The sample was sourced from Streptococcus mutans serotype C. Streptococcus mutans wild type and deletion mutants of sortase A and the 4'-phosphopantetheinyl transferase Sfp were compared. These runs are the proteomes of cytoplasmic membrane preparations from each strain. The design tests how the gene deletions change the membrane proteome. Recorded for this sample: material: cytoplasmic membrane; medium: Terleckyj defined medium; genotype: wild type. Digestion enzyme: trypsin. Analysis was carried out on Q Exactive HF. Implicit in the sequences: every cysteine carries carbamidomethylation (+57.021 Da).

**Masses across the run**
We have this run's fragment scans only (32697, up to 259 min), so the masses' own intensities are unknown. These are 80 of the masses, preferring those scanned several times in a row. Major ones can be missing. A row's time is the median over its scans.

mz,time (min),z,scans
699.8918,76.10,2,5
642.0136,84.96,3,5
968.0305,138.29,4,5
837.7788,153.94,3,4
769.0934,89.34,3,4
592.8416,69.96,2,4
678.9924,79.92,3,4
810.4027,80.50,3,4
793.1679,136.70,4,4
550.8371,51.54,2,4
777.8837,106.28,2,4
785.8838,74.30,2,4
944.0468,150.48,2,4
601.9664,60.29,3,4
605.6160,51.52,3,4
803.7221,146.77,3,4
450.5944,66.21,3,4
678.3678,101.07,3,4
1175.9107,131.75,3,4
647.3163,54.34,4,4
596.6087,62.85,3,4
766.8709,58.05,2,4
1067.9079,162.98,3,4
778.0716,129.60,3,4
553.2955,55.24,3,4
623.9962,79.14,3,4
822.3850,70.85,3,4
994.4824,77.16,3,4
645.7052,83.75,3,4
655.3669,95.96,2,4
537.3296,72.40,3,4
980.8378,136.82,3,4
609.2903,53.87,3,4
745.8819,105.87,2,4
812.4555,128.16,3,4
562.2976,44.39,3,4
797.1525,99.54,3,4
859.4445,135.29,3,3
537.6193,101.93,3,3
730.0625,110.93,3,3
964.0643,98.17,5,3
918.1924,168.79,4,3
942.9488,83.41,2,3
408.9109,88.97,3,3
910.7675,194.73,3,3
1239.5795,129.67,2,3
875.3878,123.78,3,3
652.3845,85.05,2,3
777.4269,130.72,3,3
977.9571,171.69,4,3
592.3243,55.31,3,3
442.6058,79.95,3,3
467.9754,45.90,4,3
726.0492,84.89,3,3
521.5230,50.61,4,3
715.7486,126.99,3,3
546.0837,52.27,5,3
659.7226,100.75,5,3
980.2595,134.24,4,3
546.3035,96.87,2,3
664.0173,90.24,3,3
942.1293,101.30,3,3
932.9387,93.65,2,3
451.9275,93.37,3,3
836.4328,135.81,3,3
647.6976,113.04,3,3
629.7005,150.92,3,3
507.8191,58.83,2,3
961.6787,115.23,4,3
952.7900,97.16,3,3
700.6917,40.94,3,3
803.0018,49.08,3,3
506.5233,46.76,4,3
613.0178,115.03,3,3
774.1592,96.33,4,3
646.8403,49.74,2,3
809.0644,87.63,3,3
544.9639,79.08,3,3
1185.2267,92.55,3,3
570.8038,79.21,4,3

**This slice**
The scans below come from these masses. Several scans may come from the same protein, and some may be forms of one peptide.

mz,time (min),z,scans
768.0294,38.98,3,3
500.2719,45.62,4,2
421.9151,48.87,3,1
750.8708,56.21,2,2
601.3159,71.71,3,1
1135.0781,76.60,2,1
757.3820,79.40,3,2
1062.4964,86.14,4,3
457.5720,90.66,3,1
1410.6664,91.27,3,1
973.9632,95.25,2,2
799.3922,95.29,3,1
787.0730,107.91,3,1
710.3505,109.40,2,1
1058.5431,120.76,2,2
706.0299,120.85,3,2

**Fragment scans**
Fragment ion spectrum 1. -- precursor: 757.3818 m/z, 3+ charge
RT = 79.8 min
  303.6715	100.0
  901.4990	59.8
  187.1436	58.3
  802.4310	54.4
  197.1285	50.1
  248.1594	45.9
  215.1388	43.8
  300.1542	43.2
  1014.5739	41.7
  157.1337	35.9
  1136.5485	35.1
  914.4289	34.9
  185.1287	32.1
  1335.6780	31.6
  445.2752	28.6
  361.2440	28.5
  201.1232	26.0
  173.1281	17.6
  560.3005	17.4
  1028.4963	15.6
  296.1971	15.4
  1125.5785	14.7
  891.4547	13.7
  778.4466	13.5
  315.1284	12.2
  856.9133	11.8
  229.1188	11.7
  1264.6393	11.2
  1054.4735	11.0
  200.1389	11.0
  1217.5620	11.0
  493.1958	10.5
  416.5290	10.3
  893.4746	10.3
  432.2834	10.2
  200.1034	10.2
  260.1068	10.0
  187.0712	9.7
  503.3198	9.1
Peptide call: ITVEDTFQ[Deamidated]AKDQDFQAALTK, probability 55%; or ITVEDTFQAKDQDFQAALTK as its M+1 isotope, probability 40%
The extra dalton could be deamidation or an isotope peak.
Matched peaks (top candidate): int(AL-CO) (157.1337) | int(TV-CO) (173.1281) | int(AL) (185.1287) | a2 (187.1436) | b2-H2O (197.1285) | int(QA) (200.1034) | int(AK) (200.1389) | int(TV) (201.1232) | b2 (215.1388) | int(VE) (229.1188) | y2 (248.1594) | b3-H2O (296.1971) | y3 (361.2440) | y4 (432.2834) | int(EDTF) (493.1958) | y5 (503.3198) | y7 (778.4466) | y15^2 (856.9133) | y8 (893.4746) | y16^2 (914.4289) | y18^2 (1028.4963) | y10 (1136.5485) | y11 (1264.6393) | y12 (1335.6780)

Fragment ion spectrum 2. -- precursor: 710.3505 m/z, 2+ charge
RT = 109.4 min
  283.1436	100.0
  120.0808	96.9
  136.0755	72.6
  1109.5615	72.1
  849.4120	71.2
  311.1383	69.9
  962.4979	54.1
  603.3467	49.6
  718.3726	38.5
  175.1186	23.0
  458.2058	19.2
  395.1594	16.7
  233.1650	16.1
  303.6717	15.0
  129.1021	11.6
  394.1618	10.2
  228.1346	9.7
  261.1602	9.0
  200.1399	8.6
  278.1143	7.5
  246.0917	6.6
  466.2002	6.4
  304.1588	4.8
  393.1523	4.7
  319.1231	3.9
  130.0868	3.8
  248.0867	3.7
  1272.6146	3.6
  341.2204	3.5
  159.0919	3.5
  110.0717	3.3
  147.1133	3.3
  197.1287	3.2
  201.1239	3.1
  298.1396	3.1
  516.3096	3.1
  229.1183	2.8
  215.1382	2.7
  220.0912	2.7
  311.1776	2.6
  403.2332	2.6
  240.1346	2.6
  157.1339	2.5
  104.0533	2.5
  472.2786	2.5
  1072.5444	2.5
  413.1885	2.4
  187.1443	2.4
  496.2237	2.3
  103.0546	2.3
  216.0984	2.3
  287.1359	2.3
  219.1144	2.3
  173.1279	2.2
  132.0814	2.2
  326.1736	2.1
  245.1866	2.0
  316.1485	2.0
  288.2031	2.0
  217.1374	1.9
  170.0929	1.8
Peptide call: FYFLMDSLVER, probability 99%
Matched peaks: immonium M (104.0533) | immonium F (120.0808) | immonium Y (136.0755) | int(SL-CO) (173.1279) | y1 (175.1186) | int(SL) (201.1239) | int(VE) (229.1183) | int(FL-CO) (233.1650) | int(FL) (261.1602) | a2 (283.1436) | y2-NH3 (287.1359) | int(DSL-H2O) (298.1396) | y2 (304.1588) | b2 (311.1383) | int(DSL) (316.1485) | y3 (403.2332) | b3 (458.2058) | y4 (516.3096) | y5 (603.3467) | y6 (718.3726) | y7 (849.4120) | y8 (962.4979) | y9 (1109.5615) | y10 (1272.6146)

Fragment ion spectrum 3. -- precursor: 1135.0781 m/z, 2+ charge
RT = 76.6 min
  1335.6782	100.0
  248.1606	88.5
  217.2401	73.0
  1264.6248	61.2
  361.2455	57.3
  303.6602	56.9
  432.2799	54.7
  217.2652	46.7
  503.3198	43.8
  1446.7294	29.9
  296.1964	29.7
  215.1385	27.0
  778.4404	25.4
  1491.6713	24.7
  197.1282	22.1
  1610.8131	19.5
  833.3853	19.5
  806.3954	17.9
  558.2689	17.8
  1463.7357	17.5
Peptide call: ITVEDTFQAKDQDFQAALTK, probability 90%
Matched peaks: b2-H2O (197.1282) | b2 (215.1385) | y2 (248.1606) | b3-H2O (296.1964) | y3 (361.2455) | y4 (432.2799) | y5 (503.3198) | b5 (558.2689) | y7 (778.4404) | b7 (806.3954) | y12 (1335.6782) | y13-NH3 (1446.7294) | y13 (1463.7357) | b13 (1491.6713) | y14 (1610.8131)

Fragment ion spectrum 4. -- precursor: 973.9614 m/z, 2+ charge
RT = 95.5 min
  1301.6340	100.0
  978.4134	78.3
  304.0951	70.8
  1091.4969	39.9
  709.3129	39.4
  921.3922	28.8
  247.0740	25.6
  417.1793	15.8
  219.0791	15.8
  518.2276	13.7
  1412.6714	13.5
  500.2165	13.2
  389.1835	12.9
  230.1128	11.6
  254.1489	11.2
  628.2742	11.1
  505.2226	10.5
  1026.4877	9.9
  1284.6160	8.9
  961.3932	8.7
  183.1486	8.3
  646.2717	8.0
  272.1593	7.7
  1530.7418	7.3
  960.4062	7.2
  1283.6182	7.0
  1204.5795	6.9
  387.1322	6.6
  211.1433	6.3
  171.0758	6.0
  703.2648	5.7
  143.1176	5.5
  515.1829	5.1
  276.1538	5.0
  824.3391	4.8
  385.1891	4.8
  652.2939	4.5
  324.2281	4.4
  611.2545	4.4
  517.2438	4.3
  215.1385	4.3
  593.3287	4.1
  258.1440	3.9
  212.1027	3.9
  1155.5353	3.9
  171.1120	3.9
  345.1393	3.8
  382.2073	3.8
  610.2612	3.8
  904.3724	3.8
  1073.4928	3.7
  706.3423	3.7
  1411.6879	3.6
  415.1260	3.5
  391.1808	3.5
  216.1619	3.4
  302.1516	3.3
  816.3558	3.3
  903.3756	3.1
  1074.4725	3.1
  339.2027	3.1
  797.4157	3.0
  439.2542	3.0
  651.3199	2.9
Peptide call: DMGLTQPILGPDGFNDEK, probability 99%
Matched peaks: int(GL-CO) (143.1176) | int(GL) (171.1120) | int(PI-CO) (183.1486) | int(PI) (211.1433) | int(TQ-H2O) (212.1027) | int(LT) (215.1385) | a2 (219.0791) | int(TQ) (230.1128) | b2 (247.0740) | int(GLT-H2O) (254.1489) | y2-H2O (258.1440) | int(GLT) (272.1593) | y2 (276.1538) | int(MGL) (302.1516) | b3 (304.0951) | int(PIL) (324.2281) | int(QPI) (339.2027) | a4 (389.1835) | y3 (391.1808) | b4 (417.1793) | b5-H2O (500.2165) | y4 (505.2226) | b5 (518.2276) | int(PILGPD) (593.3287) | b6-H2O (628.2742) | y12^2 (651.3199) | y5 (652.2939) | y13-H2O^2 (706.3423) | y6 (709.3129) | y7 (824.3391) | y8-H2O (903.3756) | y8-NH3 (904.3724) | y8 (921.3922) | y9-H2O (960.4062) | y9-NH3 (961.3932) | y9 (978.4134) | y10-H2O (1073.4928) | y10-NH3 (1074.4725) | y10 (1091.4969) | y11 (1204.5795) | y12-H2O (1283.6182) | y12-NH3 (1284.6160) | y12 (1301.6340) | y13-H2O (1411.6879) | y13-NH3 (1412.6714) | y14 (1530.7418)

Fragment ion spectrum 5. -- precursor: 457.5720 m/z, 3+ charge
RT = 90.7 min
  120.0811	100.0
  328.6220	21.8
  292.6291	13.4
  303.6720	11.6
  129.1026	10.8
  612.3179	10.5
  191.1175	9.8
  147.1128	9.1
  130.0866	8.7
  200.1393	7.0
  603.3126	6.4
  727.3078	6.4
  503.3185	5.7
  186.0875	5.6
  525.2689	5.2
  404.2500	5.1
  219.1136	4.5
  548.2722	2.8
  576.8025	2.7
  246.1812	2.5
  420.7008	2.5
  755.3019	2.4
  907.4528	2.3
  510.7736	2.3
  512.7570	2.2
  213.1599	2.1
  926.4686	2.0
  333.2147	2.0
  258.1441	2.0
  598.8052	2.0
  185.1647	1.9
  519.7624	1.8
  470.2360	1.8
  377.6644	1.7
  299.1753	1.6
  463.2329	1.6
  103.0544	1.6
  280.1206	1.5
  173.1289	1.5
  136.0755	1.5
Peptide call: no peptide assigned

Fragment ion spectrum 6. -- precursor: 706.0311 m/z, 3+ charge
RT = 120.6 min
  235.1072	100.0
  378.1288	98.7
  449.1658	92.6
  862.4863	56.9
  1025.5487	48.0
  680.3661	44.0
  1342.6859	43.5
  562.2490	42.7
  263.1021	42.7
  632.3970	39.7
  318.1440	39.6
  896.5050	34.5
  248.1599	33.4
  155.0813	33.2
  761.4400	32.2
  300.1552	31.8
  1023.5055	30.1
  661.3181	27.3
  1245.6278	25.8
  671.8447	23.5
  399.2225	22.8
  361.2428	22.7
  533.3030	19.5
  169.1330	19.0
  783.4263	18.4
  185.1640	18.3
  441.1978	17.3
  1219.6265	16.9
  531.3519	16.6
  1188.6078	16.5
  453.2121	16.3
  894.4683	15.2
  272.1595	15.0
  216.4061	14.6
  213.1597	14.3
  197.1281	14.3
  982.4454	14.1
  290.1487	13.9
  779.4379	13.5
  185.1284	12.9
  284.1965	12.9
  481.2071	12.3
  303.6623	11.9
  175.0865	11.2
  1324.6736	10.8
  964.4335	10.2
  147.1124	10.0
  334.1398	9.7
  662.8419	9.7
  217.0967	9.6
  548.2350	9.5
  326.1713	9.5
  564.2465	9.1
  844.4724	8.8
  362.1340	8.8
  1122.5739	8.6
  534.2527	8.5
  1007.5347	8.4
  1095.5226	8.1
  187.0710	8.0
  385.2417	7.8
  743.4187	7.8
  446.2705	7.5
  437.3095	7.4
Peptide call: DFDAIVIPGYYTETGLITK, probability 99%
Matched peaks: y1 (147.1124) | int(PG) (155.0813) | int(AI) (185.1284) | int(IV-CO) (185.1640) | int(DA) (187.0710) | int(IV) (213.1597) | a2 (235.1072) | y2 (248.1599) | b2 (263.1021) | int(TGL) (272.1595) | int(AIV) (284.1965) | int(DAI) (300.1552) | int(PGY) (318.1440) | int(FDA) (334.1398) | y3 (361.2428) | b3 (378.1288) | int(TGLI) (385.2417) | int(DAIV) (399.2225) | b4 (449.1658) | int(PGYY) (481.2071) | y5 (531.3519) | a5 (534.2527) | b5 (562.2490) | y6 (632.3970) | b6 (661.3181) | y12-H2O^2 (662.8419) | y12^2 (671.8447) | y7 (761.4400) | y8-H2O (844.4724) | y8 (862.4863) | y9-H2O (1007.5347) | y9 (1025.5487) | y10 (1188.6078) | y11 (1245.6278) | y12-H2O (1324.6736) | y12 (1342.6859)

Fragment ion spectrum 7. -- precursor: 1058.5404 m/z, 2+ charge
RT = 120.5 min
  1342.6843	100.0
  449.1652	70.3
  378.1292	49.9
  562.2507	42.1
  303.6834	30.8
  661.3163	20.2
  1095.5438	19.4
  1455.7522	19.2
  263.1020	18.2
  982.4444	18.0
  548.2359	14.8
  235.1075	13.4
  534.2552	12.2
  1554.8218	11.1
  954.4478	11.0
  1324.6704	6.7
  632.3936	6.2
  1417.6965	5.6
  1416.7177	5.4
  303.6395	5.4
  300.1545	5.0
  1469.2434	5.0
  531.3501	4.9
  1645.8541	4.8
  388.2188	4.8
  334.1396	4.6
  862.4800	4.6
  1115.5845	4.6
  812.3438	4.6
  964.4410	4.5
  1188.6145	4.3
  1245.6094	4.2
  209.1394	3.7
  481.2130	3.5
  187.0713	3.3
The same neutral mass as scan 6, at another charge and at about the same time. Recurring here: that scan's b4, b5, b6, y5, y6, y8, y10 and y12.
Peptide call: DFDAIVIPGYYTETGLITK, probability 90%
Matched peaks: int(DA) (187.0713) | a2 (235.1075) | b2 (263.1020) | int(DAI) (300.1545) | int(FDA) (334.1396) | b3 (378.1292) | b4 (449.1652) | y5 (531.3501) | a5 (534.2552) | b5 (562.2507) | y6 (632.3936) | b6 (661.3163) | y8 (862.4800) | y10 (1188.6145) | y12-H2O (1324.6704) | y12 (1342.6843) | y13 (1455.7522) | y14 (1554.8218)

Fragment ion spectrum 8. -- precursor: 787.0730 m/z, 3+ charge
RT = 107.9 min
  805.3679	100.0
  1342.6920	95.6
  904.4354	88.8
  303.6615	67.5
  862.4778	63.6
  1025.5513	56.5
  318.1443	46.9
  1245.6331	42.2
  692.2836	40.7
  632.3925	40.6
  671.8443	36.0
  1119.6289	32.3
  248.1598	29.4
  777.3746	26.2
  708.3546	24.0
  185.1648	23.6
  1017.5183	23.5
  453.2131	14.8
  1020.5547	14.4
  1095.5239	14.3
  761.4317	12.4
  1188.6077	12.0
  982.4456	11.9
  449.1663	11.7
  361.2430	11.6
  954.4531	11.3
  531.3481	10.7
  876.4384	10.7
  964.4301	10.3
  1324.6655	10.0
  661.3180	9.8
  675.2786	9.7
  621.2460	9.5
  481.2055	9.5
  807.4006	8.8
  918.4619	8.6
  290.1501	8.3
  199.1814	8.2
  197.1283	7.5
Relative to scan 6, the neutral mass is about 243.13 Da heavier. Recurring here: that scan's y6, y7, y8, y9, y10, y11, y12 and y12^2. Shifted by that mass: that scan's b3 to 621.2460 (b5 here), b4 to 692.2836 (b6 here), b5 to 805.3679 (b7 here), b6 to 904.4354 (b8 here).
Peptide call: N[Deamidated]KDFDAIVIPGYYTETGLITK, probability 85%; or other, probability 15%
Matched peaks: y2 (248.1598) | int(PGY) (318.1443) | y3 (361.2430) | int(DFDA) (449.1663) | int(PGYY) (481.2055) | y5 (531.3481) | b5 (621.2460) | y6 (632.3925) | y12^2 (671.8443) | b6 (692.2836) | y7 (761.4317) | a7 (777.3746) | b7 (805.3679) | y8 (862.4778) | a8 (876.4384) | b8 (904.4354) | b9 (1017.5183) | y9 (1025.5513) | y10 (1188.6077) | y11 (1245.6331) | y12-H2O (1324.6655) | y12 (1342.6920)

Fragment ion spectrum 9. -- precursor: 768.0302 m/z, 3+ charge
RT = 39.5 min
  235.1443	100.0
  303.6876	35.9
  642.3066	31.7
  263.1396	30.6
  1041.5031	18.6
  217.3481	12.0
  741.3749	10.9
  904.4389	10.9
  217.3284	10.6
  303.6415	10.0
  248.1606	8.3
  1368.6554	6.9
Peptide call: YVEGAGAANTNNVHYVSGYSTK, probability 90%
Matched peaks: a2 (235.1443) | y2 (248.1606) | b2 (263.1396) | y6 (642.3066) | y7 (741.3749) | y8 (904.4389) | y9 (1041.5031) | y12 (1368.6554)

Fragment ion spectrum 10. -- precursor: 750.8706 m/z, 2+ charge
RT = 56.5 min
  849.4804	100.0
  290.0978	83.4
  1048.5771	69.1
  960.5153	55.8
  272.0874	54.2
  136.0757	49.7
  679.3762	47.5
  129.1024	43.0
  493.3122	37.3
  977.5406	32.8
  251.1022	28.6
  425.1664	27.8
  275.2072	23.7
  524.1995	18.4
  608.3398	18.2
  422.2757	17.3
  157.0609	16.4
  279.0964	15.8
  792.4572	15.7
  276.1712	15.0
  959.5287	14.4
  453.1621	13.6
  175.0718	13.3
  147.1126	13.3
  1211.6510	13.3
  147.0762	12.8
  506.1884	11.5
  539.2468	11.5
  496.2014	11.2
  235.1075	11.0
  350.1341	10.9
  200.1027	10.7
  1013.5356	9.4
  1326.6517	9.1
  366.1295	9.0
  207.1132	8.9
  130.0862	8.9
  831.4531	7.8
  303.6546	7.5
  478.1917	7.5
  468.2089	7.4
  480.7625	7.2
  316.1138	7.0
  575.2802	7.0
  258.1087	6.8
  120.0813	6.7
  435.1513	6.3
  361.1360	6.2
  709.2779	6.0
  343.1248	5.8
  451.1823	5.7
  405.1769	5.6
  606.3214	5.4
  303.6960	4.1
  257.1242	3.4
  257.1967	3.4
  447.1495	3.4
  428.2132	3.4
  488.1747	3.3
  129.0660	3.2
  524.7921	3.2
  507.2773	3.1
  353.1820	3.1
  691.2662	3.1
Peptide call: SSDYAQGIADAFKK, probability 99%
Matched peaks: immonium F (120.0813) | y1-H2O (129.1024) | y1-NH3 (130.0862) | immonium Y (136.0757) | a2 (147.0762) | y1 (147.1126) | b2-H2O (157.0609) | b2 (175.0718) | int(AQ) (200.1027) | int(YA-CO) (207.1132) | int(YA) (235.1075) | int(DY-CO) (251.1022) | int(AQG) (257.1242) | y2-H2O (257.1967) | int(ADA) (258.1087) | b3-H2O (272.0874) | y2 (275.2072) | int(FK) (276.1712) | int(DY) (279.0964) | b3 (290.0978) | int(DYA) (350.1341) | int(SDY) (366.1295) | int(ADAF) (405.1769) | y3 (422.2757) | a4 (425.1664) | b4-H2O (435.1513) | b4 (453.1621) | int(DYAQ) (478.1917) | y9-NH3^2 (480.7625) | y4 (493.3122) | a5 (496.2014) | b5-H2O (506.1884) | b5 (524.1995) | y10^2 (524.7921) | y11^2 (606.3214) | y5 (608.3398) | y6 (679.3762) | b7-H2O (691.2662) | b7 (709.2779) | y7 (792.4572) | y8 (849.4804) | y9-H2O (959.5287) | y9-NH3 (960.5153) | y9 (977.5406) | y10 (1048.5771) | y11 (1211.6510)

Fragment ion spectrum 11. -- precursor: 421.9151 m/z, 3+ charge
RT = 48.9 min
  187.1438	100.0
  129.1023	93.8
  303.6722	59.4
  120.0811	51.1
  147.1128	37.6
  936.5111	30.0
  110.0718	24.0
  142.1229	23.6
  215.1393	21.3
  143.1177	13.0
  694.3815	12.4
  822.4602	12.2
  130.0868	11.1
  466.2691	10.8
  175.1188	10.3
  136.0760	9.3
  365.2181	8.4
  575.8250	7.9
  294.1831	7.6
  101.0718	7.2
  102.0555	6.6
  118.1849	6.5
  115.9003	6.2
Peptide call: ITINKDLTAFK, probability 99%
Matched peaks: immonium F (120.0811) | y1-H2O (129.1023) | y1-NH3 (130.0868) | y1 (147.1128) | a2 (187.1438) | b2 (215.1393) | y2 (294.1831) | y3 (365.2181) | y4 (466.2691) | y10^2 (575.8250) | y6 (694.3815) | y7 (822.4602) | y8 (936.5111)

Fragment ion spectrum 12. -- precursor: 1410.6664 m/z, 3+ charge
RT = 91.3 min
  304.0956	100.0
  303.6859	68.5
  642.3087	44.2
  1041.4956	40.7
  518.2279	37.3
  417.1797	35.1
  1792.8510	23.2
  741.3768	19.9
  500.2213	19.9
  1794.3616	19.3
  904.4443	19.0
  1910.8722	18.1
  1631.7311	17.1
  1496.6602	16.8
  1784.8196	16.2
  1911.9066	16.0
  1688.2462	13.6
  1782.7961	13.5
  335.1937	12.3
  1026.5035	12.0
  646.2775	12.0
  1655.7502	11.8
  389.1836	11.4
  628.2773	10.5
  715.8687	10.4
Against scan 9, the neutral mass is about 1927.91 Da heavier. Shared peaks include scan 9's y6, y7, y8 and y9.
Peptide call: DMGLTQPILGPDGFNDEKYVEGAGAANTNNVHYVSGYSTK, probability 90%
Matched peaks: b3 (304.0956) | y3 (335.1937) | a4 (389.1836) | b4 (417.1797) | b5-H2O (500.2213) | b5 (518.2279) | b6-H2O (628.2773) | y6 (642.3087) | b6 (646.2775) | y7 (741.3768) | y8 (904.4443) | y9 (1041.4956) | b17-H2O (1782.7961) | y34^2 (1792.8510) | y19 (1910.8722)

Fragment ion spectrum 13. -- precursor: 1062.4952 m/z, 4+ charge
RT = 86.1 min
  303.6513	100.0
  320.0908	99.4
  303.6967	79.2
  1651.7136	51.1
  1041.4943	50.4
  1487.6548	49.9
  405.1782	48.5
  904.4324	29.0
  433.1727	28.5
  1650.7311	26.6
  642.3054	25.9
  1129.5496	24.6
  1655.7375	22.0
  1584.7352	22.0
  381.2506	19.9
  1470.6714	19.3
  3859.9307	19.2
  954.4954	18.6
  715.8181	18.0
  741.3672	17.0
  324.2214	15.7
Peptide call: DM[Oxidation]GLTQPILGPDGFNDEKYVEGAGAANTN[Deamidated]NVHYVSGYSTK, probability 30%; or DM[Oxidation]GLTQPILGPDGFNDEKYVEGAGAANTNN[Deamidated]VHYVSGYSTK, probability 15%; or DM[Oxidation]GLTQPILGPDGFNDEKYVEGAGAAN[Deamidated]TNNVHYVSGYSTK, probability 5%; or other, probability 50%
The fragments leave the site open.
Matched peaks (top candidate): b3 (320.0908) | a4 (405.1782) | b4 (433.1727) | y6 (642.3054) | y7 (741.3672) | y8 (904.4324) | y9 (1041.4943) | y13 (1470.6714) | y14 (1584.7352) | y15 (1655.7375)

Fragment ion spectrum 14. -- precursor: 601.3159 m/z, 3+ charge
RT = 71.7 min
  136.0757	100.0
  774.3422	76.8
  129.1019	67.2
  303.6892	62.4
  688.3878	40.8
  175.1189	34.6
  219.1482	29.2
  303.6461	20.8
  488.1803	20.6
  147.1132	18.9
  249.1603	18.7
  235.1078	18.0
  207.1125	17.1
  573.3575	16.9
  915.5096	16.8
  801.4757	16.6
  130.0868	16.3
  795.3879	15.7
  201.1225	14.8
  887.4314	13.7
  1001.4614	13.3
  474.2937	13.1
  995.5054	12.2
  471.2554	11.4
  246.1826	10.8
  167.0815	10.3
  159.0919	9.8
Peptide call: KASPSMGDINLDVDIVK, probability 99%
Matched peaks: y1-H2O (129.1019) | y1-NH3 (130.0868) | y1 (147.1132) | y2 (246.1826) | b5 (471.2554) | y4 (474.2937) | int(PSMGD) (488.1803) | y5 (573.3575) | y6 (688.3878) | b8 (774.3422) | y7 (801.4757) | b9 (887.4314) | y8 (915.5096) | b10 (1001.4614)

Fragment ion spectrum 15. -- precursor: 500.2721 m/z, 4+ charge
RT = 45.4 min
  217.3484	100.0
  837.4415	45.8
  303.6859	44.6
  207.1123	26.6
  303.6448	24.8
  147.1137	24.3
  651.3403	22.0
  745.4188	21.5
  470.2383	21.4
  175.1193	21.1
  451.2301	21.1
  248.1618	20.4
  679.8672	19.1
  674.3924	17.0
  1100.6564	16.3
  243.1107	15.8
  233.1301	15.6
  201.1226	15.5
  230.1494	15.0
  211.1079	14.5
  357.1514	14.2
Peptide call: NGANLAVEEINKAGGIDGKK, probability 90%
Matched peaks: y1 (147.1137) | b3 (243.1107) | b4 (357.1514) | b5 (470.2383) | y7 (674.3924) | y13^2 (679.8672) | y8 (745.4188) | y11 (1100.6564)

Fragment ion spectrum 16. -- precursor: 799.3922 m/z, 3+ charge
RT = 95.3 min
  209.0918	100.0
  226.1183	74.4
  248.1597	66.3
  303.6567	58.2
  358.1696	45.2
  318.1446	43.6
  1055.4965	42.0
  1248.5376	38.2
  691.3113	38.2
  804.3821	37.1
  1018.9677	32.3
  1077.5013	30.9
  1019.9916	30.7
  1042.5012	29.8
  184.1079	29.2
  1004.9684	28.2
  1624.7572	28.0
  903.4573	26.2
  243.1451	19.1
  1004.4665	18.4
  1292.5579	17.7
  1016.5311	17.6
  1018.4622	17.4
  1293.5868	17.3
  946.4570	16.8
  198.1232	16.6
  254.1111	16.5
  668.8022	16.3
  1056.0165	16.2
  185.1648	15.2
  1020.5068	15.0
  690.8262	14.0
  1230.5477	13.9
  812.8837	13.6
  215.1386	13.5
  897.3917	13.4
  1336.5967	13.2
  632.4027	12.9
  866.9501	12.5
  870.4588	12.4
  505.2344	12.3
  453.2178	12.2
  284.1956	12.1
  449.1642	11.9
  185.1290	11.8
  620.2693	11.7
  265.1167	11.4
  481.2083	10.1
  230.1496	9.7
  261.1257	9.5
Peptide call: NKDFDAIVIPGYYTETGLITK with a calcium ion in place of two protons (+37.947 Da) (unlocalised), probability 90%
Matched peaks: b2-NH3 (226.1183) | y2-H2O (230.1496) | b2 (243.1451) | y2 (248.1597) | int(AIV) (284.1956) | int(PGY) (318.1446) | b3 (358.1696) | int(DFDA) (449.1642) | int(PGYY) (481.2083) | b4 (505.2344) | b5 (620.2693) | y6 (632.4027) | y12^2 (690.8262) | b6 (691.3113) | b7 (804.3821) | b8 (903.4573) | y17^2 (946.4570) | b9 (1016.5311) | b18^2 (1018.4622) | b18^2 M+1 (1018.9677) | y18^2 (1019.9916) | y19^2 (1077.5013)

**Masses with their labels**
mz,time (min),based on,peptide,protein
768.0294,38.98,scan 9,YVEGAGAANTNNVHYVSGYSTK,ABC transporter substrate-binding protein (A0AAX1K2I9)
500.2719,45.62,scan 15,NGANLAVEEINKAGGIDGKK,ABC transporter substrate-binding protein (A0AAX1K2I9)
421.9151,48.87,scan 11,ITINKDLTAFK,Cysteine desulfurase (Q8DU92)
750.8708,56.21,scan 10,SSDYAQGIADAFKK,ABC transporter substrate-binding protein (A0AAX1K2I9)
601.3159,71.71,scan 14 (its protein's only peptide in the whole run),KASPSMGDINLDVDIVK,trpC (rests on one peptide)
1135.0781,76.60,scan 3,ITVEDTFQAKDQDFQAALTK,ABC transporter substrate-binding protein (A0AAX1K2I9)
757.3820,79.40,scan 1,ITVEDTFQ[Deamidated]AKDQDFQAALTK (uncertain),ABC transporter substrate-binding protein (A0AAX1K2I9)
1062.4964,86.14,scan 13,DM[Oxidation]GLTQPILGPDGFNDEKYVEGAGAANTN[Deamidated]NVHYVSGYSTK (only a guess),"ABC transporter substrate-binding protein (A0AAX1K2I9), if the peptide is right"
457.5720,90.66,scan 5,no label,-
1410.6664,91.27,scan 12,DMGLTQPILGPDGFNDEKYVEGAGAANTNNVHYVSGYSTK,ABC transporter substrate-binding protein (A0AAX1K2I9)
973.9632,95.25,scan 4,DMGLTQPILGPDGFNDEK,ABC transporter substrate-binding protein (A0AAX1K2I9)
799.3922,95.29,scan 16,"NKDFDAIVIPGYYTETGLITK and a calcium ion in place of two protons (+37.947 Da), position not fixed by the fragments",ABC transporter substrate-binding protein (A0AAX1K2I9)
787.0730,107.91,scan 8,N[Deamidated]KDFDAIVIPGYYTETGLITK,ABC transporter substrate-binding protein (A0AAX1K2I9)
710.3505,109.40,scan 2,FYFLMDSLVER,Cysteine desulfurase (Q8DU92)
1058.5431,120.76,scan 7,DFDAIVIPGYYTETGLITK,ABC transporter substrate-binding protein (A0AAX1K2I9)
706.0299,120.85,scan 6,DFDAIVIPGYYTETGLITK,ABC transporter substrate-binding protein (A0AAX1K2I9)

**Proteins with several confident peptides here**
- Scans 1, 3, 4, 6, 7, 8, 9, 10, 12, 15 and 16: 8 peptides of ABC transporter substrate-binding protein (IGS65_000420, A0AAX1K2I9). These scans cover residues 61-80, 189-202, 208-227, 230-250 and 254-293 of its 390 residues. Scan 13 may belong here too.
- Scans 2 and 11: 2 peptides of Cysteine desulfurase (SMU_1052, Q8DU92). These scans cover residues 60-70 and 97-107 of its 115 residues.